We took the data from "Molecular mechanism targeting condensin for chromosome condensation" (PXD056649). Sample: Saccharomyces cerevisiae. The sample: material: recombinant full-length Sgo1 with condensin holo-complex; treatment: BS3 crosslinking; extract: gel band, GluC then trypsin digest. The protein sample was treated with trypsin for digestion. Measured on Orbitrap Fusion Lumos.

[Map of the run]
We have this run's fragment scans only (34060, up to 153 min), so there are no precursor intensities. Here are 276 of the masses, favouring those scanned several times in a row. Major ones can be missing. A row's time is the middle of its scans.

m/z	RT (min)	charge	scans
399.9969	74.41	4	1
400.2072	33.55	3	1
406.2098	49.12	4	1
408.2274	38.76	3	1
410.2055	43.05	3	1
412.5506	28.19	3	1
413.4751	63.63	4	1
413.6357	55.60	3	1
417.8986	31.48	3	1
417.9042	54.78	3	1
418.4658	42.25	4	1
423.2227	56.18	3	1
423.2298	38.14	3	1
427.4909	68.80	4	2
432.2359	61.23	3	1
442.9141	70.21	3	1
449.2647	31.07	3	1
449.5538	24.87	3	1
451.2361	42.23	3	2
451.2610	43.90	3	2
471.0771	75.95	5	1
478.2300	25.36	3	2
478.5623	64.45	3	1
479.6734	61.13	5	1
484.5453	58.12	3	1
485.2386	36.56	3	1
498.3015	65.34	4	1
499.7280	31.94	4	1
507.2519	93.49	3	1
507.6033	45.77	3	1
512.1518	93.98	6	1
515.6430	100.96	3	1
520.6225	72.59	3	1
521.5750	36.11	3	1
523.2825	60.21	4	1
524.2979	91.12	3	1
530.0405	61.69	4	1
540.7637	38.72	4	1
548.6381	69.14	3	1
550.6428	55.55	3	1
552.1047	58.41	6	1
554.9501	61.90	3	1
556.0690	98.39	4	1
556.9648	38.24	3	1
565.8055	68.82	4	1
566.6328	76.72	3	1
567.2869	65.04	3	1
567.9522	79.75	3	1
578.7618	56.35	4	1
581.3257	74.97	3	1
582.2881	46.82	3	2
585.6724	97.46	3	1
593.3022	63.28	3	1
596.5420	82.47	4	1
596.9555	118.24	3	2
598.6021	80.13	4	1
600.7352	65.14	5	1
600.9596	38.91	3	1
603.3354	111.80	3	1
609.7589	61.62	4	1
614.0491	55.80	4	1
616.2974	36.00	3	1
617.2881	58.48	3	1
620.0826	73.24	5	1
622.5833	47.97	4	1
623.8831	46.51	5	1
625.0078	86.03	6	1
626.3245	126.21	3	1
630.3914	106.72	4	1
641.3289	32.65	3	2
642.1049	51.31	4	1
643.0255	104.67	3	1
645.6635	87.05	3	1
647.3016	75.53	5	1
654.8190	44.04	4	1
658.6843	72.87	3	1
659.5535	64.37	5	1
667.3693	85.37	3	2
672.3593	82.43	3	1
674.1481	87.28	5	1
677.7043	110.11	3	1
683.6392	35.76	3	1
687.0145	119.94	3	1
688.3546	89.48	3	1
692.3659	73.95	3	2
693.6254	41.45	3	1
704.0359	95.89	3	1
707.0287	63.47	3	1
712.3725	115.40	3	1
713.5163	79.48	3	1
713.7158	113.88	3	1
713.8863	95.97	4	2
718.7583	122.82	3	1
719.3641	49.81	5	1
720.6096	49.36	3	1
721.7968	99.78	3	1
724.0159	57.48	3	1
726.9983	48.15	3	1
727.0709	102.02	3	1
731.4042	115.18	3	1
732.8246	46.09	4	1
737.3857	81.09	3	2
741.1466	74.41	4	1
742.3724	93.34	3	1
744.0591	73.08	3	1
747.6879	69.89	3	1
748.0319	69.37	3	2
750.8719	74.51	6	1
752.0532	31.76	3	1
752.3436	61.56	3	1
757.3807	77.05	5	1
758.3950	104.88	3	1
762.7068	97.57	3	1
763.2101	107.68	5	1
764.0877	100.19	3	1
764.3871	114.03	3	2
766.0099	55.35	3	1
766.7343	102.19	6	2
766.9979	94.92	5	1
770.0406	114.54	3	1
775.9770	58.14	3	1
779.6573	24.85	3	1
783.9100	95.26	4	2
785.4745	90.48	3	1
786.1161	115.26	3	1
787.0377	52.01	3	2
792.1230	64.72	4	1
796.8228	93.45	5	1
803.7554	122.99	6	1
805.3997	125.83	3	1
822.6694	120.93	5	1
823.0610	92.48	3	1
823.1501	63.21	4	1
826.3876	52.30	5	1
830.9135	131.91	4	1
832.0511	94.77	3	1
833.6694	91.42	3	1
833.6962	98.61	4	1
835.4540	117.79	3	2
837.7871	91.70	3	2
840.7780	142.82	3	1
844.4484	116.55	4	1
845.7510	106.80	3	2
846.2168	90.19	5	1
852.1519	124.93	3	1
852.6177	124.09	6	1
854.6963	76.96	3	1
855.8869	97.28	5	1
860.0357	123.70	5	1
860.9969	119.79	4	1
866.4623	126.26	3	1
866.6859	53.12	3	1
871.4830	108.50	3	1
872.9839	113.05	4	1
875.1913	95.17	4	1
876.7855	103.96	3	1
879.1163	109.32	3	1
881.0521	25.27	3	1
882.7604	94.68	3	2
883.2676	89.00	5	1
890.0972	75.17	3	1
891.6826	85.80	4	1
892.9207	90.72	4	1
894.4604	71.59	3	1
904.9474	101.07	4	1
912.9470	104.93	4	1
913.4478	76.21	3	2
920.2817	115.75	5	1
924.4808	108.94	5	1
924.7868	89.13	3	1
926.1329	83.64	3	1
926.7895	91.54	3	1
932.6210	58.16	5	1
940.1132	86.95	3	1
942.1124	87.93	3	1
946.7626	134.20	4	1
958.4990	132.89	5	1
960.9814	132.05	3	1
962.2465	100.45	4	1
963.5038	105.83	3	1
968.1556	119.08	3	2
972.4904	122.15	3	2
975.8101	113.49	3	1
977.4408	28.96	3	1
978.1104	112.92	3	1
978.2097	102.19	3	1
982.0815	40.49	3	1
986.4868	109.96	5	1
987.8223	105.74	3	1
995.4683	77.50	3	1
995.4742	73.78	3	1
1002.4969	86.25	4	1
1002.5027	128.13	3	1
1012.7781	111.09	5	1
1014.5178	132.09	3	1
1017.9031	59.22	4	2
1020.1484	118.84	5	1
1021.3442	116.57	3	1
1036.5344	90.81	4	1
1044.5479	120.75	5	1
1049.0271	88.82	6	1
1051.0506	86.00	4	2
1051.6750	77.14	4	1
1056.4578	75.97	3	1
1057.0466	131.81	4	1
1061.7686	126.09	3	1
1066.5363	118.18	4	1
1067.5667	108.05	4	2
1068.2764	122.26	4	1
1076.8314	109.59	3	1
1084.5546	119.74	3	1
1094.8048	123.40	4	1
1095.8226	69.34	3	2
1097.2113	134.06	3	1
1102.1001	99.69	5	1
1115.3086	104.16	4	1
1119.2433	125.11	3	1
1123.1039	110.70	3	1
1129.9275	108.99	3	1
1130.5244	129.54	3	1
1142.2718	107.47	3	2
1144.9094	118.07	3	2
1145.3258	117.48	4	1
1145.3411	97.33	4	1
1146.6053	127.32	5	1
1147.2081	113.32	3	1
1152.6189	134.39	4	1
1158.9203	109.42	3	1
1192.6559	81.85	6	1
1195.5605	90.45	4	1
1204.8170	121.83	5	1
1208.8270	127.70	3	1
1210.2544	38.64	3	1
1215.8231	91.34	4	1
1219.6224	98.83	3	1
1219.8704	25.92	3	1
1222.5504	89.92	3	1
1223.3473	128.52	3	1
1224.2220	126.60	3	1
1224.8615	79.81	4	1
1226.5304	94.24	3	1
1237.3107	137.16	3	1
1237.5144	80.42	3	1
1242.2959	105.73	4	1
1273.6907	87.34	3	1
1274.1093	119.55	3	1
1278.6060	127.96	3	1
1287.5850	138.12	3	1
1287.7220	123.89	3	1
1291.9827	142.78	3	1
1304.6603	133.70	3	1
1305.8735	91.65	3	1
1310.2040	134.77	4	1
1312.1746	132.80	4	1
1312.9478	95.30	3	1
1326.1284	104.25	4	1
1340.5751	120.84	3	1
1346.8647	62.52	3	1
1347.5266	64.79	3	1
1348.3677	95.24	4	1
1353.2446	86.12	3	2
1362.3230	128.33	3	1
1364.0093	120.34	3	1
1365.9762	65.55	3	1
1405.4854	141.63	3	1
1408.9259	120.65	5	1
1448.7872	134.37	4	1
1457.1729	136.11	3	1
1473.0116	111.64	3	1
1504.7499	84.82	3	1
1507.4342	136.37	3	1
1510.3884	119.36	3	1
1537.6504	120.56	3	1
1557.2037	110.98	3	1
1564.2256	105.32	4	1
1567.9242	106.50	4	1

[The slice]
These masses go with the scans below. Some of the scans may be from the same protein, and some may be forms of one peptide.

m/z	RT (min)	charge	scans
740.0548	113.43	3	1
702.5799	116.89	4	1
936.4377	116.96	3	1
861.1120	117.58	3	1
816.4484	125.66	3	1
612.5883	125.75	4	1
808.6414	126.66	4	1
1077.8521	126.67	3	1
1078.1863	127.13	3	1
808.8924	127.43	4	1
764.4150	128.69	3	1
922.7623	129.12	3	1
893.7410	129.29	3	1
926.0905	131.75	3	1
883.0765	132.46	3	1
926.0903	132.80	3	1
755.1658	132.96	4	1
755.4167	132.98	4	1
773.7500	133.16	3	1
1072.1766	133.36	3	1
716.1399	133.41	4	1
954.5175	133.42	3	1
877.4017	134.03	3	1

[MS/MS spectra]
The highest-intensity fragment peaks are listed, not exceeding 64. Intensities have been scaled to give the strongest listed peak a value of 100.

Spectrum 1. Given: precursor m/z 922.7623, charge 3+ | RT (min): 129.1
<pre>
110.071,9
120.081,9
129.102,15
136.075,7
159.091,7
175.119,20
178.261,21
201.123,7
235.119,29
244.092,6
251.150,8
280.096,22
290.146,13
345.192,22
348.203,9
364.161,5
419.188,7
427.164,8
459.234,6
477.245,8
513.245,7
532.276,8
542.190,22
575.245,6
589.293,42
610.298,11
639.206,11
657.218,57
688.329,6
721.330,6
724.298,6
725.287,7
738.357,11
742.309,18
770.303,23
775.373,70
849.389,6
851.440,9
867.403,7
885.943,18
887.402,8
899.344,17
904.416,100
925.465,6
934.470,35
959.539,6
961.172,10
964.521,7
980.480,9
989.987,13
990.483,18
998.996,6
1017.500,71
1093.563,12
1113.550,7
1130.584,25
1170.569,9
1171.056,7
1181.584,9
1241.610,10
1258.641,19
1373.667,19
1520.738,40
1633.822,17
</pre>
Labelled peaks:
y1	175.12
y2	290.15
y3	419.19
y4	532.28
y5	589.29
y6	775.37
y7	904.42
y8	1017.50
y9	1130.58
y10	1258.64
y11	1373.67
y12	1520.74
y13	1633.82
y14++	885.94
y15++	934.47
y16++	999.00
y19++	1170.57
b2	280.10
b3	427.16
b4	542.19
b5	657.22
b6	770.30
b7	899.34
y9-NH3	1113.55
y10-NH3	1241.61
y15-H2O++	925.47
y16-H2O++	989.99
y16-NH3++	990.48
b5-H2O	639.21
a6	742.31
PH internal	235.12
DQ internal	244.09
HI internal	251.15
PHI internal	348.20
EPH internal	364.16
IEPH internal	477.25
HIFD internal	513.25
PHIFD internal	610.30
PHIFDQ internal	738.36
H immonium	110.07
F immonium	120.08
W immonium	159.09
Matches:
* KC[+47.9847]FDDIEPHIFDQLIEWGLEDR 70%
From: Condensin complex subunit 3 (YCG1, Q06680), if the peptide is right

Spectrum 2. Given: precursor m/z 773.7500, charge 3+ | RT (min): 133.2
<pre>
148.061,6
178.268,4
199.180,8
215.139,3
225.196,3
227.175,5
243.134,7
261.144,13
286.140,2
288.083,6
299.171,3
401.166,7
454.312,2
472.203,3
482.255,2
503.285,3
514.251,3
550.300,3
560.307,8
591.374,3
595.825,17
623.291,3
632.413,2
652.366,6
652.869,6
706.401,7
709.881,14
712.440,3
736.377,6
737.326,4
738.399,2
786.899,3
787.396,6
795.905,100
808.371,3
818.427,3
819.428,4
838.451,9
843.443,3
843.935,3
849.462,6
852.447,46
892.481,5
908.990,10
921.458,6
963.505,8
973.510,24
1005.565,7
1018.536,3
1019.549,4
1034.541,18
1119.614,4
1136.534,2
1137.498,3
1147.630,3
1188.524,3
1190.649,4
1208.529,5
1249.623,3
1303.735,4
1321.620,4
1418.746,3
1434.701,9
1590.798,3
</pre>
Labelled peaks:
y1	148.06
y2	261.14
b4	454.31
b5	591.37
b6	706.40
b7	892.48
b8	1005.57
b8++	503.29
b9	1119.61
b9++	560.31
b10	1190.65
b10++	595.83
b11	1303.74
b11++	652.37
b12	1418.75
b12++	709.88
b13++	738.40
b14	1590.80
b14++	795.91
b15++	852.45
b16++	908.99
b17++	973.51
y2-H2O	243.13
b14-H2O++	786.90
b14-NH3++	787.40
b15-H2O++	843.44
b15-NH3++	843.94
LI-CO internal	199.18
LI internal	227.18
LDG internal	286.14
DGD internal	288.08
LNA internal	299.17
LDGD internal	401.17
b11++ M+1	652.87
Matches:
* RLIAHDWLNALDGDLIELLE 99%
From: Condensin complex subunit 3 (YCG1, Q06680)

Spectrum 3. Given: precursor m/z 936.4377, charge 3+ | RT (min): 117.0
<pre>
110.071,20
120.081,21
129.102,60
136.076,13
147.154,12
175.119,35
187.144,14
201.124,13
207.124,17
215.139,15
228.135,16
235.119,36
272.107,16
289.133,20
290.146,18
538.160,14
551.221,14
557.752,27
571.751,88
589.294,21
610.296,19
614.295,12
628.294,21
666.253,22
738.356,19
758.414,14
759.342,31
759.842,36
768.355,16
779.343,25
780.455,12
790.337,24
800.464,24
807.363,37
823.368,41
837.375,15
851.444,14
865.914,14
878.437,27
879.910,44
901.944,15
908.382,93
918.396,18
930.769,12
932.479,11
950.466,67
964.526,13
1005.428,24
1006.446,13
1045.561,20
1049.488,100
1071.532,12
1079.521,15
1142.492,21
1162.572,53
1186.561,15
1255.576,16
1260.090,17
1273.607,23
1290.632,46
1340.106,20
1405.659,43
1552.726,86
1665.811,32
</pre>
Labelled peaks:
y1	175.12
y2	290.15
y5	589.29
y6	807.36
y8	1049.49
y9	1162.57
y10	1290.63
y11	1405.66
y12	1552.73
y13	1665.81
y14++	901.94
y15++	950.47
y17++	1071.53
y19++	1186.56
y20++	1260.09
y21++	1340.11
b2	289.13
b5	666.25
b6	779.34
b7	908.38
b8	1005.43
b9	1142.49
b9++	571.75
b10	1255.58
b10++	628.29
b12++	759.34
b13++	823.37
b14++	879.91
y6-NH3	790.34
y7-H2O	918.40
y10-NH3	1273.61
y12-NH3++	768.36
b2-NH3	272.11
precursor-NH3+++	930.77
PH-CO internal	207.12
PH internal	235.12
C[+57.0215]FDD internal	538.16
PHIFD internal	610.30
PHIFDQ internal	738.36
H immonium	110.07
F immonium	120.08
b12++ M+1	759.84
Matches:
* KC[+57.0215]FDDIEPHIFDQLIEW[+31.9898]GLEDR 90%
From: Condensin complex subunit 3 (YCG1, Q06680)

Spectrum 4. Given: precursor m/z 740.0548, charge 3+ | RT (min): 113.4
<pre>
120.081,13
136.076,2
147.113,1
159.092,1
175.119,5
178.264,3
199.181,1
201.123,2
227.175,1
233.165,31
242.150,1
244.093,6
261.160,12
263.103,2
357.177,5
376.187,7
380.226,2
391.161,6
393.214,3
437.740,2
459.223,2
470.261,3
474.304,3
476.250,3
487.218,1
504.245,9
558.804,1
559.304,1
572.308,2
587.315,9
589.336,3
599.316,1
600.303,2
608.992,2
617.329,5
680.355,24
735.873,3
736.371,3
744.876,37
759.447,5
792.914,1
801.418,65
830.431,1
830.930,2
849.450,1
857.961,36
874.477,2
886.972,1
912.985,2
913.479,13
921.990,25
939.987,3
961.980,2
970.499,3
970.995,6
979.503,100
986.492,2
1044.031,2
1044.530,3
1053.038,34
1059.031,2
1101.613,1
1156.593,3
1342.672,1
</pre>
Labelled peaks:
y1	175.12
y4	474.30
y6	759.45
y6++	380.23
y7	874.48
y7++	437.74
y9++	558.80
y10++	587.32
y11++	680.36
y12++	744.88
y13++	801.42
y14++	857.96
y15++	921.99
y16++	979.50
y17++	1053.04
b2	261.16
b3	376.19
b4	504.25
b5	617.33
y8-NH3	986.49
y10-NH3	1156.59
y11-NH3	1342.67
y12-H2O++	735.87
y14-NH3++	849.45
y15-H2O++	912.99
y15-NH3++	913.48
y16-H2O++	970.50
y16-NH3++	971.00
y17-H2O++	1044.03
y17-NH3++	1044.53
b4-NH3	487.22
b5-H2O	599.32
b5-NH3	600.30
a2	233.17
a4	476.25
a5	589.34
LI-CO internal	199.18
LS internal	201.12
LI internal	227.18
QL internal	242.15
DQ internal	244.09
FD internal	263.10
DQL internal	357.18
FDQ internal	391.16
DQLI internal	470.26
F immonium	120.08
W immonium	159.09
y9++ M+1	559.30
y12-H2O++ M+1	736.37
Matches:
* IFDQLIEWGLEDRELSVR 99%
From: Condensin complex subunit 3 (YCG1, Q06680)

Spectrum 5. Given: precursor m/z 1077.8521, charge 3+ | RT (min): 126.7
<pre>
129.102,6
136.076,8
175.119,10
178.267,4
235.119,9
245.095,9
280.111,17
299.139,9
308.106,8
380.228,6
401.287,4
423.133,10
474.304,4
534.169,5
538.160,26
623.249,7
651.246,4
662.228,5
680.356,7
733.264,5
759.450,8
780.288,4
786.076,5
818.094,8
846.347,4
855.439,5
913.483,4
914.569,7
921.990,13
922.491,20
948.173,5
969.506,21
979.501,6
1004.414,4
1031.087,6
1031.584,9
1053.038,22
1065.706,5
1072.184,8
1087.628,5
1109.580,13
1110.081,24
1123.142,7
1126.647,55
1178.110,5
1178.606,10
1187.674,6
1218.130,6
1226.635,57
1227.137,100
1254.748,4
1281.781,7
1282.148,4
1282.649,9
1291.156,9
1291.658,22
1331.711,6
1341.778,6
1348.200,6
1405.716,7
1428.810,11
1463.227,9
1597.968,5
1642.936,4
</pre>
Against scan 4, the neutral mass is about 1013.39 Da heavier. Recurring here: that scan's y1, y4, y6, y6++, y11++, y15++, y16++ and y17++.
Labelled peaks:
y1	175.12
y4	474.30
y6	759.45
y6++	380.23
y11++	680.36
y15++	921.99
y16++	979.50
y17++	1053.04
y18++	1109.58
y19++	1178.11
y20++	1226.64
y21++	1291.16
b2	308.11
b3	423.13
b4	538.16
b5	651.25
b6	780.29
y15-NH3++	913.48
y20-NH3++	1218.13
y21-H2O++	1282.15
y21-NH3++	1282.65
a2	280.11
a5	623.25
precursor-NH3+++	1072.18
y15++ M+1	922.49
y18++ M+1	1110.08
y19++ M+1	1178.61
y20++ M+1	1227.14
y21++ M+1	1291.66
Matches:
* C[+57.0215]FDDIEPHIFDQLIEWGLEDRELSVR 99%
From: Condensin complex subunit 3 (YCG1, Q06680)

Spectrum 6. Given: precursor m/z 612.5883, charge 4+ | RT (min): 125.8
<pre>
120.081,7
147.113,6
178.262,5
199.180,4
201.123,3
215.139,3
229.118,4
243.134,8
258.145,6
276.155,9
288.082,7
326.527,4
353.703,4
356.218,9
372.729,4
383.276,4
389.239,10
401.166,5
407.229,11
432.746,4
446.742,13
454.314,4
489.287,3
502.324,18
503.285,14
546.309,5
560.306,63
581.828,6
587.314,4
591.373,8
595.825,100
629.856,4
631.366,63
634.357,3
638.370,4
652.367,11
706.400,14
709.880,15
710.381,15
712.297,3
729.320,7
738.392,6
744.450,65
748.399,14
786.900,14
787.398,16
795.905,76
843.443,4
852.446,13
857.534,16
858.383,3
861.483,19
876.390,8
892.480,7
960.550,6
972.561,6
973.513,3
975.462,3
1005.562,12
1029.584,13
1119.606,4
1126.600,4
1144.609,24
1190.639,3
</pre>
Against scan 2, this peptide measures about 128.10 Da heavier. Recurring here: scan 2's b10, b10++, b11++, b12++, b13++, b14++, b15++ and b17++. Shifted by that mass: that scan's y1 to 276.16 (y2 here), y2 to 389.24 (y3 here).
Labelled peaks:
y1	147.11
y2	276.16
y3	389.24
y4	502.32
y5	631.37
y6	744.45
y6++	372.73
y7	857.53
y8	972.56
y9	1029.58
y10	1144.61
b3	383.28
b4	454.31
b5	591.37
b6	706.40
b6++	353.70
b7	892.48
b7++	446.74
b8	1005.56
b8++	503.29
b9	1119.61
b9++	560.31
b10	1190.64
b10++	595.83
b11++	652.37
b12++	709.88
b13++	738.39
b14++	795.91
b15++	852.45
b17++	973.51
y2-H2O	258.15
y10-H2O	1126.60
b10-NH3++	587.31
b14-H2O++	786.90
b14-NH3++	787.40
b15-H2O++	843.44
LD-CO internal	201.12
IE-CO internal	215.14
LD internal	229.12
IE internal	243.13
DGD internal	288.08
LIE internal	356.22
LDGD internal	401.17
b12++ M+1	710.38
Matches:
* RLIAHDWLNALDGDLIELLEK 99%
From: Condensin complex subunit 3 (YCG1, Q06680)
Probably mixed in: QWDDIAFVLNNLPYK, charge 3, m/z 612.65; its peaks: y3 407.23, y5 634.36, b6 729.32, y6 748.40, y7 861.48, b7 876.39, y8 960.55, b8 975.46

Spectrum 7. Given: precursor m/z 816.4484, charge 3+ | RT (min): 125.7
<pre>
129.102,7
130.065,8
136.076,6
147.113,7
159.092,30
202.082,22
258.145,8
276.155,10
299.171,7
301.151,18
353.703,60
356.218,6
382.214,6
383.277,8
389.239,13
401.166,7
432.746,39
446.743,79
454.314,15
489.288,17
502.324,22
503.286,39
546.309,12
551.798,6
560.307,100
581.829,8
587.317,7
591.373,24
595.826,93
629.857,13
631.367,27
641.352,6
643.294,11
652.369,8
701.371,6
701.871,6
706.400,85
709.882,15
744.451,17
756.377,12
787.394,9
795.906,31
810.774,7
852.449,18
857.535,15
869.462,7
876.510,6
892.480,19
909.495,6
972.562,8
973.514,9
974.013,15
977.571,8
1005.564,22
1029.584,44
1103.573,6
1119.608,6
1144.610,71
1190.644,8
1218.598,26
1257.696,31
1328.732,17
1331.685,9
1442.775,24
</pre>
The same neutral mass as scan 6, in a different charge state and at about the same time. Recurring here: that scan's y3, y4, y5, y6, y7, y8, y9 and y10.
Labelled peaks:
y1	147.11
y2	276.16
y3	389.24
y4	502.32
y5	631.37
y6	744.45
y7	857.54
y8	972.56
y9	1029.58
y10	1144.61
y11	1257.70
y12	1328.73
y13	1442.78
b3	383.28
b4	454.31
b5	591.37
b6	706.40
b6++	353.70
b7	892.48
b7++	446.74
b8	1005.56
b8++	503.29
b9	1119.61
b9++	560.31
b10	1190.64
b10++	595.83
b11++	652.37
b12++	709.88
b14++	795.91
b15++	852.45
b17++	973.51
y1-H2O	129.10
y2-H2O	258.15
b9-NH3++	551.80
b10-NH3++	587.32
b12-NH3++	701.37
b14-NH3++	787.39
a8	977.57
precursor-NH3+++	810.77
LNA internal	299.17
LIE internal	356.22
LDGD internal	401.17
W immonium	159.09
b12-NH3++ M+1	701.87
b17++ M+1	974.01
Matches:
* RLIAHDWLNALDGDLIELLEK 99%
From: Condensin complex subunit 3 (YCG1, Q06680)

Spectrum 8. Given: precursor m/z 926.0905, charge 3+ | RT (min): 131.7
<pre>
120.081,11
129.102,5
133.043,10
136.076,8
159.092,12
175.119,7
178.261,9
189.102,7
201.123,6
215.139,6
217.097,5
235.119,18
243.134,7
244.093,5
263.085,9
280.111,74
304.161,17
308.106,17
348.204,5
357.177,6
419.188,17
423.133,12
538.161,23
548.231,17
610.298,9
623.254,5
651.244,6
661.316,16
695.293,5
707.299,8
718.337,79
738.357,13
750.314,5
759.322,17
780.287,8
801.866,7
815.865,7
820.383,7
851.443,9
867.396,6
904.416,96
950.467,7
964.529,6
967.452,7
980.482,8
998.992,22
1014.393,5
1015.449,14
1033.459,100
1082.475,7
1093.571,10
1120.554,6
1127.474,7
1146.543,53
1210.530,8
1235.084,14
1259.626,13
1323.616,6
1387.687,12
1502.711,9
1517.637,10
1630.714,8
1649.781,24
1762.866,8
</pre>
Compared with scan 5, this peptide measures about 455.28 Da lighter. Recurring here: scan 5's b2, b3, b4, b5 and b6. Moved by the same mass, divided by the ion's charge: that scan's y6 to 304.16 (y2 here), y19++ to 950.47 (y15++ here), y20++ to 998.99 (y16++ here).
Labelled peaks:
y2	304.16
y3	419.19
y4	548.23
y5	661.32
y6	718.34
y7	904.42
y8	1033.46
y9	1146.54
y10	1259.63
y11	1387.69
y12	1502.71
y13	1649.78
y14	1762.87
y15++	950.47
y16++	998.99
y20++	1235.08
b2	308.11
b3	423.13
b4	538.16
b5	651.24
b6	780.29
b8	1014.39
b9	1127.47
b11++	695.29
b12	1517.64
b12++	759.32
b13	1630.71
b13++	815.87
y8-H2O	1015.45
b12-H2O++	750.31
a1	133.04
a2	280.11
a5	623.25
IE-CO internal	215.14
PH internal	235.12
IE internal	243.13
DQ internal	244.09
PHI internal	348.20
DQL internal	357.18
PHIFD internal	610.30
PHIFDQ internal	738.36
F immonium	120.08
W immonium	159.09
Matches:
* C[+57.0215]FDDIEPHIFDQLIEWGLEDRE 99%
From: Condensin complex subunit 3 (YCG1, Q06680)

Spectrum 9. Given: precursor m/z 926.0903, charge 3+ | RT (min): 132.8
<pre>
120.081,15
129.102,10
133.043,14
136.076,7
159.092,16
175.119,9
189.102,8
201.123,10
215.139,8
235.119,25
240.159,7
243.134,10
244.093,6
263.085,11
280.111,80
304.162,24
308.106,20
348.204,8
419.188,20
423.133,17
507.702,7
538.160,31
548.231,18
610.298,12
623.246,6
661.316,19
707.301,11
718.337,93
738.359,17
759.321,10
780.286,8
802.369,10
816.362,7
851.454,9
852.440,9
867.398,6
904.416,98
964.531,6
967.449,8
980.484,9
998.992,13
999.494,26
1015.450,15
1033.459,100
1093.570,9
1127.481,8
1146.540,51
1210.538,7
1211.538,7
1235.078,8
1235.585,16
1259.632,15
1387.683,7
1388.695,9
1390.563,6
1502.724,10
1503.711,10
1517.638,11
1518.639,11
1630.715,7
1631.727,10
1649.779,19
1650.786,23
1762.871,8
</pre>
The same precursor as scan 8. The peaks in common include scan 8's y9, y10, y11, y12, y13, y14, y16++ and y20++.
Labelled peaks:
y2	304.16
y3	419.19
y4	548.23
y5	661.32
y6	718.34
y7	904.42
y8	1033.46
y9	1146.54
y10	1259.63
y11	1387.68
y12	1502.72
y13	1649.78
y14	1762.87
y16++	998.99
y20++	1235.08
b2	308.11
b3	423.13
b4	538.16
b6	780.29
b8++	507.70
b9	1127.48
b12	1517.64
b12++	759.32
b13	1630.72
y8-H2O	1015.45
a1	133.04
a2	280.11
IE-CO internal	215.14
PH internal	235.12
IE internal	243.13
DQ internal	244.09
PHI internal	348.20
PHIFD internal	610.30
PHIFDQ internal	738.36
F immonium	120.08
W immonium	159.09
y16++ M+1	999.49
y20++ M+1	1235.59
y11 M+1	1388.70
b12 M+1	1518.64
b13 M+1	1631.73
y13 M+1	1650.79
Matches:
* C[+57.0215]FDDIEPHIFDQLIEWGLEDRE 99%
From: Condensin complex subunit 3 (YCG1, Q06680)

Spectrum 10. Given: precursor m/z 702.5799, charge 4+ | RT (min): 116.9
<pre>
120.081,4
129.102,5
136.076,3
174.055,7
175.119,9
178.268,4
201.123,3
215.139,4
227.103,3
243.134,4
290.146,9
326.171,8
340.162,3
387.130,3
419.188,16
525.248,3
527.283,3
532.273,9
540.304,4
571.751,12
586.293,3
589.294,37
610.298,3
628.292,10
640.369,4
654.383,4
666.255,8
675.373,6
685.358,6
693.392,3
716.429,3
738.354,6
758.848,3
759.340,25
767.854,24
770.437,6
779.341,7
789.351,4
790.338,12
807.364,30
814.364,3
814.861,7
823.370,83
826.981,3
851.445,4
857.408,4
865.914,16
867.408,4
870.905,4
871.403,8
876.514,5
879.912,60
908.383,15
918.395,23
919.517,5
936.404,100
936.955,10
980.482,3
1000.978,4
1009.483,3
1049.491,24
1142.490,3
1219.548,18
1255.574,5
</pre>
Same neutral mass as scan 3, in a different charge state and at about the same time. Shared peaks include scan 3's b12++, b13++, b14++, y1, y2, y5, y6 and y8.
Labelled peaks:
y1	175.12
y2	290.15
y3	419.19
y4	532.27
y5	589.29
y6	807.36
y7	936.40
y8	1049.49
y8++	525.25
b5	666.26
b6	779.34
b7	908.38
b9	1142.49
b9++	571.75
b10	1255.57
b10++	628.29
b12++	759.34
b13++	823.37
b14++	879.91
b16++	1000.98
y6-H2O	789.35
y6-NH3	790.34
y7-H2O	918.40
b13-H2O++	814.36
b13-NH3++	814.86
b14-H2O++	870.91
b14-NH3++	871.40
IE-CO internal	215.14
EP internal	227.10
IE internal	243.13
PHIFD internal	610.30
PHIFDQ internal	738.35
F immonium	120.08
Matches:
* KC[+57.0215]FDDIEPHIFDQLIEW[+31.9898]GLEDR 90%
From: Condensin complex subunit 3 (YCG1, Q06680)

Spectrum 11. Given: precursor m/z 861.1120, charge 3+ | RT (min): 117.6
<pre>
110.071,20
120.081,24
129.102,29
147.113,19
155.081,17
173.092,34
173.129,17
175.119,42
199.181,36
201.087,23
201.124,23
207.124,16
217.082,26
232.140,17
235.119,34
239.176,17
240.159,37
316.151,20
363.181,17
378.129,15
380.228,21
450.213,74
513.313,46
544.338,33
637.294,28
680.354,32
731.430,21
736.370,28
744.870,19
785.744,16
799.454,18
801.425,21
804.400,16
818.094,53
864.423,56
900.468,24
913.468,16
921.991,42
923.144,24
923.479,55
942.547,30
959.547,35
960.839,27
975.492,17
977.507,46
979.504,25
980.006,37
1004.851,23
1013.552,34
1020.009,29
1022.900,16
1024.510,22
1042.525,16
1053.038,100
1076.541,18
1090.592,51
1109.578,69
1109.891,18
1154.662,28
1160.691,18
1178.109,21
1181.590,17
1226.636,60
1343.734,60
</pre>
Against scan 4, the neutral mass is about 363.17 Da heavier. The peaks in common include that scan's y1, y6++, y11++, y12++, y13++, y15++, y16++ and y17++.
Labelled peaks:
y1	175.12
y6++	380.23
y11++	680.35
y12++	744.87
y13++	801.43
y15++	921.99
y16++	979.50
y17++	1053.04
y18++	1109.58
y19++	1178.11
y19+++	785.74
y20++	1226.64
y20+++	818.09
y12-NH3++	736.37
y15-NH3++	913.47
b9-NH3	1076.54
H immonium	110.07
F immonium	120.08
y16++ M+1	980.01
Matches:
* EPHIFDQLIEWGLEDRELSVR 90%
From: Condensin complex subunit 3 (YCG1, Q06680)

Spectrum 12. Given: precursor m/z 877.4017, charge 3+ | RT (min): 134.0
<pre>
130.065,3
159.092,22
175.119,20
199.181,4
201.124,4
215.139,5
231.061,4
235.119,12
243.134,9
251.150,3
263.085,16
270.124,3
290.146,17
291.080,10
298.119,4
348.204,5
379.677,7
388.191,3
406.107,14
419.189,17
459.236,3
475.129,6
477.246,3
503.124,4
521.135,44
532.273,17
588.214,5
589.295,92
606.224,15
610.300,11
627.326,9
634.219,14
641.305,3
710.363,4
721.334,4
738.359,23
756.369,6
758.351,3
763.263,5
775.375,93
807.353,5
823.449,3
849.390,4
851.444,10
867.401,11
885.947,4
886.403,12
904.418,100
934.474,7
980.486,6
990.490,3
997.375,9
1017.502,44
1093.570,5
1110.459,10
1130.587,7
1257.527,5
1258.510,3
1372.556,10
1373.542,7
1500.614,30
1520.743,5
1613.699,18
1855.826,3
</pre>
Compared with scan 10, this peptide measures about 177.11 Da lighter. The peaks in common include scan 10's y1, y2, y3, y4 and y5.
Labelled peaks:
y1	175.12
y2	290.15
y3	419.19
y4	532.27
y5	589.30
y6	775.38
y6++	388.19
y7	904.42
y8	1017.50
y9	1130.59
y12	1520.74
y14++	885.95
y15++	934.47
b2	291.08
b3	406.11
b4	521.14
b5	634.22
b6	763.26
b8	997.38
b9	1110.46
b10	1257.53
b11	1372.56
b12	1500.61
b13	1613.70
b13++	807.35
b15	1855.83
y6-NH3	758.35
y6-NH3++	379.68
y7-H2O	886.40
y16-NH3++	990.49
b4-H2O	503.12
a2	263.09
a5	606.22
IE-CO internal	215.14
DD internal	231.06
PH internal	235.12
IE internal	243.13
HI internal	251.15
PHI internal	348.20
IEPH internal	477.25
PHIFD internal	610.30
PHIFDQ internal	738.36
W immonium	159.09
Matches:
* C[+39.9949]FDDIEPHIFDQLIEWGLEDR 75%
From: Condensin complex subunit 3 (YCG1, Q06680), if the peptide is right

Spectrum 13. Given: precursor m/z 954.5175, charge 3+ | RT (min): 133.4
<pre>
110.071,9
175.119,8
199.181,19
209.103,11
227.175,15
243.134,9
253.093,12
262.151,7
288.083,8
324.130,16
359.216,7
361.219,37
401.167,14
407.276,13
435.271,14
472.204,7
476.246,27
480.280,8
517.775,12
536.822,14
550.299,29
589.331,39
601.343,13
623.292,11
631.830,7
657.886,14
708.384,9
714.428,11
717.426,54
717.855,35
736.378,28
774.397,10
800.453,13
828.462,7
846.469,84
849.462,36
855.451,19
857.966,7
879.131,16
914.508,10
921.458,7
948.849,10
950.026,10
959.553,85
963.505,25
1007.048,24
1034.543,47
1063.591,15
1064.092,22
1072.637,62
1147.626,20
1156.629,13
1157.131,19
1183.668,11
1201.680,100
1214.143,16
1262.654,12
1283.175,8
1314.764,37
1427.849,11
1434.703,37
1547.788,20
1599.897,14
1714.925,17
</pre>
Labelled peaks:
y1	175.12
y2	262.15
y3	361.22
y4	476.25
y5	589.33
y6	717.43
y6++	359.22
y7	846.47
y8	959.55
y8++	480.28
y9	1072.64
y9++	536.82
y10	1201.68
y10++	601.34
y11	1314.76
y11++	657.89
y12	1427.85
y12++	714.43
y14	1599.90
y14++	800.45
y15	1714.93
y15++	857.97
y16++	914.51
y17++	950.03
y18++	1007.05
y19++	1063.59
y20++	1156.63
y21++	1214.14
y22+++	855.45
y23+++	879.13
b2	227.18
b4	435.27
b5	550.30
b6	736.38
b7	849.46
b8	963.51
b9	1034.54
b9++	517.78
b10	1147.63
b11	1262.65
b11++	631.83
b13	1434.70
b13++	717.86
b14	1547.79
b14++	774.40
y7-H2O	828.46
y10-H2O	1183.67
a2	199.18
a4	407.28
a6	708.38
precursor-NH3+++	948.85
AH internal	209.10
IE internal	243.13
HD internal	253.09
DGD internal	288.08
AHD internal	324.13
LDGD internal	401.17
H immonium	110.07
y19++ M+1	1064.09
y20++ M+1	1157.13
Matches:
* LIAHDWLNALDGDLIELLEKLDVSR 99%
From: Condensin complex subunit 3 (YCG1, Q06680)

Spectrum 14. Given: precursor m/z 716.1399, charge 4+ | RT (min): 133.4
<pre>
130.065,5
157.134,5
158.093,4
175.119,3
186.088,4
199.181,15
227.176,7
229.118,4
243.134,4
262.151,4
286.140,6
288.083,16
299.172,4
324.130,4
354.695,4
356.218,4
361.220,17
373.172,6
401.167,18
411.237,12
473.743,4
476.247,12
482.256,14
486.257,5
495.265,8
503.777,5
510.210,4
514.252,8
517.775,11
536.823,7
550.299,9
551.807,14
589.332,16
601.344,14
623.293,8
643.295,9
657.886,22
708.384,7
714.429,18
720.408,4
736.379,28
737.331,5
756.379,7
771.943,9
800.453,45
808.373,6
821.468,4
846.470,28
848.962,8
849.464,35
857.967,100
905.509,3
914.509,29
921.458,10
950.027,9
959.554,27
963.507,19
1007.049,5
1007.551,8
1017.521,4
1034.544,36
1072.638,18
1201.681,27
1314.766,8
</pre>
The same neutral mass as scan 13, at another charge and at about the same time. The peaks in common include scan 13's y11, y11++, y12++, y14++, y15++, y16++, y17++ and y18++.
Labelled peaks:
y1	175.12
y2	262.15
y3	361.22
y4	476.25
y5	589.33
y7	846.47
y8	959.55
y9	1072.64
y9++	536.82
y10	1201.68
y10++	601.34
y11	1314.77
y11++	657.89
y12++	714.43
y13++	771.94
y14++	800.45
y15++	857.97
y16++	914.51
y17++	950.03
y18++	1007.05
b2	227.18
b5	550.30
b6	736.38
b7	849.46
b8	963.51
b8++	482.26
b9	1034.54
b9++	517.78
y1-NH3	158.09
y15-H2O++	848.96
y16-H2O++	905.51
b8-NH3++	473.74
b9-NH3	1017.52
a2	199.18
a6	708.38
a7	821.47
NA internal	186.09
LD internal	229.12
IE internal	243.13
LDG internal	286.14
DGD internal	288.08
LNA internal	299.17
AHD internal	324.13
LIE internal	356.22
LDGD internal	401.17
EKLD internal	486.26
AHDW internal	510.21
y18++ M+1	1007.55
Matches:
* LIAHDWLNALDGDLIELLEKLDVSR 99%
From: Condensin complex subunit 3 (YCG1, Q06680)

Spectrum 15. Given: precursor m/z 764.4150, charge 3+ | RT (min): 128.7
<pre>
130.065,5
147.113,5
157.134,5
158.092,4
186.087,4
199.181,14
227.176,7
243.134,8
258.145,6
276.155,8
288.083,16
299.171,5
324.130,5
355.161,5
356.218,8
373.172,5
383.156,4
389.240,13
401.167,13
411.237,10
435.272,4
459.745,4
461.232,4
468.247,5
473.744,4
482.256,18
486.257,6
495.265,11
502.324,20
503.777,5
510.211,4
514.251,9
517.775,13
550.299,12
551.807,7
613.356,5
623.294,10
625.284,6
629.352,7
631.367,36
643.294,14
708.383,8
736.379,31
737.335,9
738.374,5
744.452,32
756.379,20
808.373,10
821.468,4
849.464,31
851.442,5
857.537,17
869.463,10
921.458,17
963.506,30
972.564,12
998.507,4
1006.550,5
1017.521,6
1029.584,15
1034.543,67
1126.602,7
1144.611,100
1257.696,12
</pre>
Against scan 7, the neutral mass is about 156.10 Da lighter. The peaks in common include scan 7's y4, y5, y6, y7, y8, y9, y10 and y11. Shifted by that mass: that scan's b3 to 227.18 (b2 here), b5 to 435.27 (b4 here), b6 to 550.30 (b5 here), b7 to 736.38 (b6 here), b8 to 849.46 (b7 here).
Labelled peaks:
y1	147.11
y2	276.16
y3	389.24
y4	502.32
y5	631.37
y6	744.45
y7	857.54
y8	972.56
y9	1029.58
y10	1144.61
y11	1257.70
y11++	629.35
b2	227.18
b4	435.27
b5	550.30
b6	736.38
b7	849.46
b8	963.51
b8++	482.26
b9	1034.54
b9++	517.78
y2-H2O	258.15
y5-H2O	613.36
y10-H2O	1126.60
b8-NH3++	473.74
b9-NH3	1017.52
a2	199.18
a6	708.38
a7	821.47
a9	1006.55
NA-CO internal	158.09
NA internal	186.09
IE internal	243.13
DGD internal	288.08
LNA internal	299.17
AHD internal	324.13
LIE internal	356.22
LDGD internal	401.17
AHDW internal	510.21
Matches:
* LIAHDWLNALDGDLIELLEK 99%
From: Condensin complex subunit 3 (YCG1, Q06680)

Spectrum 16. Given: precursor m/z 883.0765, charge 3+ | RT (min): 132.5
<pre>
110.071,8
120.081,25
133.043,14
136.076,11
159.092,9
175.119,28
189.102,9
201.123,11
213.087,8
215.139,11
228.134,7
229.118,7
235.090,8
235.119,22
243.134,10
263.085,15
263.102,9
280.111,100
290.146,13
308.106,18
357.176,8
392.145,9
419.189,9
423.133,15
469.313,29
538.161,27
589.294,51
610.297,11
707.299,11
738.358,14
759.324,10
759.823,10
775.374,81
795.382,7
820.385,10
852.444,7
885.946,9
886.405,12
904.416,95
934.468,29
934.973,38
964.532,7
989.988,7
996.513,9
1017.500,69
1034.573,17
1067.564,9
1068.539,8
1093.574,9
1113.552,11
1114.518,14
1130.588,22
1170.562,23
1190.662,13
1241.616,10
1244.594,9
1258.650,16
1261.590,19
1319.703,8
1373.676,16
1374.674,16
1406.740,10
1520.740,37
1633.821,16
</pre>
Compared with scan 9, the neutral mass is about 129.04 Da lighter. Shared peaks include scan 9's b2, b3, b4 and b12++. Moved by the same mass: that scan's y2 to 175.12 (y1 here), y3 to 290.15 (y2 here), y4 to 419.19 (y3 here), y6 to 589.29 (y5 here), y7 to 775.37 (y6 here).
Labelled peaks:
y1	175.12
y2	290.15
y3	419.19
y5	589.29
y6	775.37
y7	904.42
y8	1017.50
y9	1130.59
y10	1258.65
y11	1373.68
y12	1520.74
y13	1633.82
y14++	885.95
y15++	934.47
y19++	1170.56
b2	308.11
b3	423.13
b4	538.16
b12++	759.32
y7-H2O	886.41
y9-NH3	1113.55
y10-NH3	1241.62
y16-H2O++	989.99
a1	133.04
a2	280.11
DI-CO internal	201.12
IE-CO internal	215.14
DI internal	229.12
PH internal	235.12
IE internal	243.13
FD internal	263.10
DQL internal	357.18
PHIFD internal	610.30
PHIFDQ internal	738.36
H immonium	110.07
F immonium	120.08
W immonium	159.09
b12++ M+1	759.82
y15++ M+1	934.97
y11 M+1	1374.67
Matches:
* C[+57.0215]FDDIEPHIFDQLIEWGLEDR 99%
From: Condensin complex subunit 3 (YCG1, Q06680)

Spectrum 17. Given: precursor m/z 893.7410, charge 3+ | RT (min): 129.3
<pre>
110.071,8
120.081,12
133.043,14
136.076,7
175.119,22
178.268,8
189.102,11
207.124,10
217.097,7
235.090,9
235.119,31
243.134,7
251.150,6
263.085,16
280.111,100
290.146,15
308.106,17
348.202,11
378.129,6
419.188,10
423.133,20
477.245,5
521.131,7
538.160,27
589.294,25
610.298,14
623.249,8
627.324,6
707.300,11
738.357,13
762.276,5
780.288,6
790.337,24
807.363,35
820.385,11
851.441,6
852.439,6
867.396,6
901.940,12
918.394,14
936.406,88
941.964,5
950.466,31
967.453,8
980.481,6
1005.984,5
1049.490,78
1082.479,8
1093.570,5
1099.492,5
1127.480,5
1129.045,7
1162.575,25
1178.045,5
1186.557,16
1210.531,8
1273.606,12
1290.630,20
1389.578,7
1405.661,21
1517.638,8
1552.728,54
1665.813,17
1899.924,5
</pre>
Against scan 16, the neutral mass is about 31.99 Da heavier. Recurring here: scan 16's b2, b3, b4, y1, y2, y3 and y5. Shifted by that mass: scan 16's y6 to 807.36, y7 to 936.41, y8 to 1049.49, y9 to 1162.58, y10 to 1290.63.
Labelled peaks:
y1	175.12
y2	290.15
y3	419.19
y5	589.29
y6	807.36
y7	936.41
y8	1049.49
y9	1162.58
y10	1290.63
y11	1405.66
y12	1552.73
y13	1665.81
y14++	901.94
y15	1899.92
y15++	950.47
y18++	1129.05
y19++	1186.56
b2	308.11
b3	423.13
b4	538.16
b6	780.29
b9	1127.48
b11	1389.58
b12	1517.64
y6-NH3	790.34
y7-H2O	918.39
y10-NH3	1273.61
y16-H2O++	1005.98
y19-NH3++	1178.05
b6-H2O	762.28
a1	133.04
a2	280.11
a9	1099.49
PH-CO internal	207.12
PH internal	235.12
IE internal	243.13
HI internal	251.15
PHI internal	348.20
FDD internal	378.13
IEPH internal	477.25
PHIFD internal	610.30
PHIFDQ internal	738.36
H immonium	110.07
F immonium	120.08
Matches:
* C[+57.0215]FDDIEPHIFDQLIEW[+31.9898]GLEDR 90%
From: Condensin complex subunit 3 (YCG1, Q06680)

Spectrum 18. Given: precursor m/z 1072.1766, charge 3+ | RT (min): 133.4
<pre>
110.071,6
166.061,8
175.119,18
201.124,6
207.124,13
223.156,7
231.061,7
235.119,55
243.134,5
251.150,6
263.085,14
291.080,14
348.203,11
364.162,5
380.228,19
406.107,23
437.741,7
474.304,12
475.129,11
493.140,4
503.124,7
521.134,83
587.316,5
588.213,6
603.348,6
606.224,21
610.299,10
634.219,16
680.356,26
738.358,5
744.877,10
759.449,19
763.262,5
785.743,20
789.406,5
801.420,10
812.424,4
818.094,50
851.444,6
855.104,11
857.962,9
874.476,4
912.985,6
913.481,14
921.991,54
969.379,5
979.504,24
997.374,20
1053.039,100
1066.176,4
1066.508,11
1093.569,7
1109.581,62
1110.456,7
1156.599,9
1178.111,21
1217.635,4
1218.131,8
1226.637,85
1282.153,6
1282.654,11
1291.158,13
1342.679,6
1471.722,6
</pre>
Against scan 5, the neutral mass is about 17.03 Da lighter. Recurring here: that scan's y11++, y15++, y16++, y17++, y18++, y19++, y20++ and y21++. Moved by the same mass: that scan's b2 to 291.08, b3 to 406.11, b4 to 521.13, b5 to 634.22, b6 to 763.26.
Labelled peaks:
y1	175.12
y4	474.30
y5	603.35
y6	759.45
y6++	380.23
y7	874.48
y7++	437.74
y10++	587.32
y11++	680.36
y12++	744.88
y13++	801.42
y14++	857.96
y15++	921.99
y16++	979.50
y17++	1053.04
y18++	1109.58
y19++	1178.11
y20++	1226.64
y21++	1291.16
b2	291.08
b3	406.11
b4	521.13
b5	634.22
b6	763.26
b8	997.37
b9	1110.46
y10-NH3	1156.60
y11-NH3	1342.68
y12-NH3	1471.72
y15-H2O++	912.99
y15-NH3++	913.48
y20-H2O++	1217.64
y20-NH3++	1218.13
y21-H2O++	1282.15
y21-NH3++	1282.65
b4-H2O	503.12
a2	263.09
a4	493.14
a5	606.22
a8	969.38
precursor-H2O+++	1066.18
precursor-NH3+++	1066.51
LS internal	201.12
PH-CO internal	207.12
HI-CO internal	223.16
DD internal	231.06
PH internal	235.12
IE internal	243.13
HI internal	251.15
PHI internal	348.20
EPH internal	364.16
PHIFD internal	610.30
PHIFDQ internal	738.36
H immonium	110.07
Matches:
* C[+39.9949]FDDIEPHIFDQLIEWGLEDRELSVR 75%
From: Condensin complex subunit 3 (YCG1, Q06680), if the peptide is right

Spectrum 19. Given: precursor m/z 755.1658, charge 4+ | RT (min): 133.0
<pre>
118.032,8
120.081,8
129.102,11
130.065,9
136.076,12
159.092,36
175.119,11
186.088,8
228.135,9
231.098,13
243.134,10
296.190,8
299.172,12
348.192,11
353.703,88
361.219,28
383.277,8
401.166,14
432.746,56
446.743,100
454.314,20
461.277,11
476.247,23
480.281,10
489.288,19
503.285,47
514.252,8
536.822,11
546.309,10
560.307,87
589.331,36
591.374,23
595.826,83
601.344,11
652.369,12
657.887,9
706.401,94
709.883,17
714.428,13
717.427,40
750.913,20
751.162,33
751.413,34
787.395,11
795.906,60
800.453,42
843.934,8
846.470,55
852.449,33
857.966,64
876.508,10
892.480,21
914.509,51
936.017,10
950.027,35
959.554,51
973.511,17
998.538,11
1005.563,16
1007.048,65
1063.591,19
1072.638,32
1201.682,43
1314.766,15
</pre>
Against scan 13, the neutral mass is about 156.10 Da heavier. The peaks in common include that scan's y11++, y12++, y14++, y15++, y16++, y17++, y18++ and y19++. Moved by the same mass: that scan's b2 to 383.28 (b3 here), b4 to 591.37 (b5 here), b5 to 706.40 (b6 here), b6 to 892.48 (b7 here), b7 to 1005.56 (b8 here).
Labelled peaks:
y1	175.12
y3	361.22
y4	476.25
y5	589.33
y6	717.43
y7	846.47
y8	959.55
y8++	480.28
y9	1072.64
y9++	536.82
y10	1201.68
y10++	601.34
y11	1314.77
y11++	657.89
y12++	714.43
y14++	800.45
y15++	857.97
y16++	914.51
y17++	950.03
y18++	1007.05
y19++	1063.59
b3	383.28
b4	454.31
b5	591.37
b5++	296.19
b6	706.40
b6++	353.70
b7	892.48
b7++	446.74
b8	1005.56
b8++	503.29
b9++	560.31
b10++	595.83
b11++	652.37
b12++	709.88
b14++	795.91
b15++	852.45
b17++	973.51
y18-NH3++	998.54
b14-NH3++	787.40
b15-NH3++	843.93
precursor-NH3++++	750.91
NA internal	186.09
LN internal	228.14
IE internal	243.13
LNA internal	299.17
LDGD internal	401.17
W immonium	159.09
precursor-NH3++++ M+1	751.16
precursor-NH3++++ M+2	751.41
Matches:
* RLIAHDWLNALDGDLIELLEKLDVSR 99%
From: Condensin complex subunit 3 (YCG1, Q06680)

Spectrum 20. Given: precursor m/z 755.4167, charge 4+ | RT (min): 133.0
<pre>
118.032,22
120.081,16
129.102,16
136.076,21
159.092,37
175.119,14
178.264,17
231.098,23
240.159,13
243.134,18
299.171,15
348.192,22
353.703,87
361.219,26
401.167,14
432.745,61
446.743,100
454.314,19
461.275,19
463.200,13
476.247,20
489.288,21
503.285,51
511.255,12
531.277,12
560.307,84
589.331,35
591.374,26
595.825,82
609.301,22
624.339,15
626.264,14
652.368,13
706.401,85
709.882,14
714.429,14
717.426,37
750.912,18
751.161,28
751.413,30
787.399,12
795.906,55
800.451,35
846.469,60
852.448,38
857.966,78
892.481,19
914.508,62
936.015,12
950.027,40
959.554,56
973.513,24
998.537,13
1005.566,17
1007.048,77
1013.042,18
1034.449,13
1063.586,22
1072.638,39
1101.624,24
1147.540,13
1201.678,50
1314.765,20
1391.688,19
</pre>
Labelled peaks:
y1	175.12
y3	361.22
y4	476.25
y5	589.33
y6	717.43
y7	846.47
y8	959.55
y9	1072.64
y10	1201.68
y11	1314.77
y12++	714.43
y14++	800.45
y15++	857.97
y16++	914.51
y17++	950.03
y18++	1007.05
y19++	1063.59
b4	454.31
b5	591.37
b6	706.40
b6++	353.70
b7	892.48
b7++	446.74
b8	1005.57
b8++	503.29
b9++	560.31
b10++	595.83
b11++	652.37
b12++	709.88
b14++	795.91
b15++	852.45
b17++	973.51
y18-NH3++	998.54
b14-NH3++	787.40
precursor-NH3++++	750.91
IE internal	243.13
LNA internal	299.17
LDGD internal	401.17
W immonium	159.09
precursor-NH3++++ M+1	751.16
precursor-NH3++++ M+2	751.41
Matches:
* RLIAHDWLNALDGDLIELLEKLDVSR at M+1 99%
From: Condensin complex subunit 3 (YCG1, Q06680)

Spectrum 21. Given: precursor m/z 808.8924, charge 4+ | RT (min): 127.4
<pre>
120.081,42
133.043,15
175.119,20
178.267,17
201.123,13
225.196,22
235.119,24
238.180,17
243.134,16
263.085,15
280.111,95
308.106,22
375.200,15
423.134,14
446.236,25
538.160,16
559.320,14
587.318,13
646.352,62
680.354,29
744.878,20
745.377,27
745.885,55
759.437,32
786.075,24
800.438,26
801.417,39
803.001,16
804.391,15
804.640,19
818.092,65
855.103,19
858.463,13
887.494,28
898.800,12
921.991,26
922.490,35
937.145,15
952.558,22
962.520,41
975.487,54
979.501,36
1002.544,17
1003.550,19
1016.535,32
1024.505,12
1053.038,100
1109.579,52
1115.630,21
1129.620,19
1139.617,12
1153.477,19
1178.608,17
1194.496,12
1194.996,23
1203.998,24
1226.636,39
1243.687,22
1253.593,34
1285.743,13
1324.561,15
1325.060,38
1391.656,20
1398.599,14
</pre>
Labelled peaks:
y1	175.12
y10++	587.32
y11++	680.35
y12++	744.88
y13++	801.42
y15++	921.99
y16++	979.50
y17++	1053.04
y18++	1109.58
y20++	1226.64
y20+++	818.09
y22+++	898.80
y23+++	937.15
y24+++	975.49
y25+++	1024.51
b2	308.11
b3	423.13
b4	538.16
a1	133.04
a2	280.11
precursor-NH3++++	804.39
LS internal	201.12
PH internal	235.12
IE internal	243.13
F immonium	120.08
y12++ M+1	745.38
precursor-NH3++++ M+1	804.64
y15++ M+1	922.49
Matches:
* C[+57.0215]FDDIEPHIFDQLIEWGLEDRELSVR at M+1 99%
From: Condensin complex subunit 3 (YCG1, Q06680)

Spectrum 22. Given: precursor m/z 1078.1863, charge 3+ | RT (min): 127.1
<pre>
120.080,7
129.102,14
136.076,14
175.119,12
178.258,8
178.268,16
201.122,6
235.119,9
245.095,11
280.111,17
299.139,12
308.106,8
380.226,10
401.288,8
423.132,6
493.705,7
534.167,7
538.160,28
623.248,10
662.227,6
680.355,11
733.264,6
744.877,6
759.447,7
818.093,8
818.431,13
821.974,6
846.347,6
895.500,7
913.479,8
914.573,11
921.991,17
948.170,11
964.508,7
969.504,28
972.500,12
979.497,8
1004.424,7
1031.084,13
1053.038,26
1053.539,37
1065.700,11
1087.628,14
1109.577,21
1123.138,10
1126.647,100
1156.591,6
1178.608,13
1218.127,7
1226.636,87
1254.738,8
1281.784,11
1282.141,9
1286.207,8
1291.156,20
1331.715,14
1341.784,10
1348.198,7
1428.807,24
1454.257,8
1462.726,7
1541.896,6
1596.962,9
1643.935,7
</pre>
Labelled peaks:
y1	175.12
y6	759.45
y6++	380.23
y11++	680.36
y12++	744.88
y15++	921.99
y16++	979.50
y17++	1053.04
y18++	1109.58
y20++	1226.64
y21++	1291.16
y24++	1462.73
b2	308.11
b3	423.13
b4	538.16
y10-NH3	1156.59
y15-NH3++	913.48
y20-NH3++	1218.13
y21-H2O++	1282.14
a2	280.11
F immonium	120.08
y17++ M+1	1053.54
Matches:
* C[+57.0215]FDDIEPHIFDQLIEWGLEDRELSVR at M+1 99%
From: Condensin complex subunit 3 (YCG1, Q06680)

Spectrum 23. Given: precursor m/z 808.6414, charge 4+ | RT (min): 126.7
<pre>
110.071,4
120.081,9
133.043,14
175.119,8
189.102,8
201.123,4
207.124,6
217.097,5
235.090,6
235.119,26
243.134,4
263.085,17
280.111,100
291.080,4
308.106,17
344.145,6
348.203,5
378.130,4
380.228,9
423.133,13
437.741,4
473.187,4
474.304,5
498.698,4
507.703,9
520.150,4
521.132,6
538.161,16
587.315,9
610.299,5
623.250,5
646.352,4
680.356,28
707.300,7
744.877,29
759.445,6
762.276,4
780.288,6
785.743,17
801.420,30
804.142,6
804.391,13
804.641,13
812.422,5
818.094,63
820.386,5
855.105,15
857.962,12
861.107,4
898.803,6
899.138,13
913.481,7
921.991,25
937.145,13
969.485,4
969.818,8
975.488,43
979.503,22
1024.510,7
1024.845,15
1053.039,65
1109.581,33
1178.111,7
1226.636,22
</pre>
The same neutral mass as scan 5, in a different charge state and at about the same time. Shared peaks include scan 5's y6++, y11++, y15++, y16++, y17++, y18++, y19++ and y20++.
Labelled peaks:
y1	175.12
y4	474.30
y6	759.45
y6++	380.23
y7++	437.74
y10++	587.32
y11++	680.36
y12++	744.88
y13++	801.42
y14++	857.96
y15++	921.99
y16++	979.50
y17++	1053.04
y18++	1109.58
y19++	1178.11
y19+++	785.74
y20++	1226.64
y20+++	818.09
y21+++	861.11
y22+++	898.80
y23+++	937.15
y24+++	975.49
y25+++	1024.51
b2	308.11
b3	423.13
b4	538.16
b6	780.29
b8++	507.70
y15-NH3++	913.48
b4-H2O	520.15
b6-H2O	762.28
b8-H2O++	498.70
a1	133.04
a2	280.11
precursor-H2O++++	804.14
precursor-NH3++++	804.39
LS internal	201.12
PH-CO internal	207.12
PH internal	235.12
IE internal	243.13
DDI internal	344.15
PHI internal	348.20
FDD internal	378.13
DDIE internal	473.19
PHIFD internal	610.30
H immonium	110.07
F immonium	120.08
precursor-NH3++++ M+1	804.64
y22+++ M+1	899.14
y25+++ M+1	1024.85
Matches:
* C[+57.0215]FDDIEPHIFDQLIEWGLEDRELSVR 99%
From: Condensin complex subunit 3 (YCG1, Q06680)

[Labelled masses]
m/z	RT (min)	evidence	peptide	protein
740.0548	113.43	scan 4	IFDQLIEWGLEDRELSVR	YCG1
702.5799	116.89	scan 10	KC[+57.0215]FDDIEPHIFDQLIEW[+31.9898]GLEDR	YCG1
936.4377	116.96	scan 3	KC[+57.0215]FDDIEPHIFDQLIEW[+31.9898]GLEDR	YCG1
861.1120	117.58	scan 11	EPHIFDQLIEWGLEDRELSVR	YCG1
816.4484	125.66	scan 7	RLIAHDWLNALDGDLIELLEK	YCG1
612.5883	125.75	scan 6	RLIAHDWLNALDGDLIELLEK	YCG1
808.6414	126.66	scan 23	C[+57.0215]FDDIEPHIFDQLIEWGLEDRELSVR	YCG1
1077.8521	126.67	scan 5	C[+57.0215]FDDIEPHIFDQLIEWGLEDRELSVR	YCG1
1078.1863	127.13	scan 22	C[+57.0215]FDDIEPHIFDQLIEWGLEDRELSVR at M+1	YCG1
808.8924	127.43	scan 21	C[+57.0215]FDDIEPHIFDQLIEWGLEDRELSVR at M+1	YCG1
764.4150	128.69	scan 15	LIAHDWLNALDGDLIELLEK	YCG1
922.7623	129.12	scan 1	KC[+47.9847]FDDIEPHIFDQLIEWGLEDR (uncertain)	YCG1, if the peptide is right
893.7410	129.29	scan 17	C[+57.0215]FDDIEPHIFDQLIEW[+31.9898]GLEDR	YCG1
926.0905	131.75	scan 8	C[+57.0215]FDDIEPHIFDQLIEWGLEDRE	YCG1
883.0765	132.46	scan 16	C[+57.0215]FDDIEPHIFDQLIEWGLEDR	YCG1
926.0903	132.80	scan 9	C[+57.0215]FDDIEPHIFDQLIEWGLEDRE	YCG1
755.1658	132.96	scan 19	RLIAHDWLNALDGDLIELLEKLDVSR	YCG1
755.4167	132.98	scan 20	RLIAHDWLNALDGDLIELLEKLDVSR at M+1	YCG1
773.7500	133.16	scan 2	RLIAHDWLNALDGDLIELLE	YCG1
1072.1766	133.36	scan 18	C[+39.9949]FDDIEPHIFDQLIEWGLEDRELSVR (uncertain)	YCG1, if the peptide is right
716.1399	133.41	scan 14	LIAHDWLNALDGDLIELLEKLDVSR	YCG1
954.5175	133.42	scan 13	LIAHDWLNALDGDLIELLEKLDVSR	YCG1
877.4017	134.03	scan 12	C[+39.9949]FDDIEPHIFDQLIEWGLEDR (uncertain)	YCG1, if the peptide is right

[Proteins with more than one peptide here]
- Scans 2, 3, 4, 5, 6, 7, 8, 9, 10, 11, 13, 14, 15, 16, 17, 19, 20, 21, 22 and 23: 11 peptides of Condensin complex subunit 3 (YCG1, Q06680). These scans cover residues 266-292 and 297-322 of its 1035 residues. Scans 1, 12 and 18 may belong here too.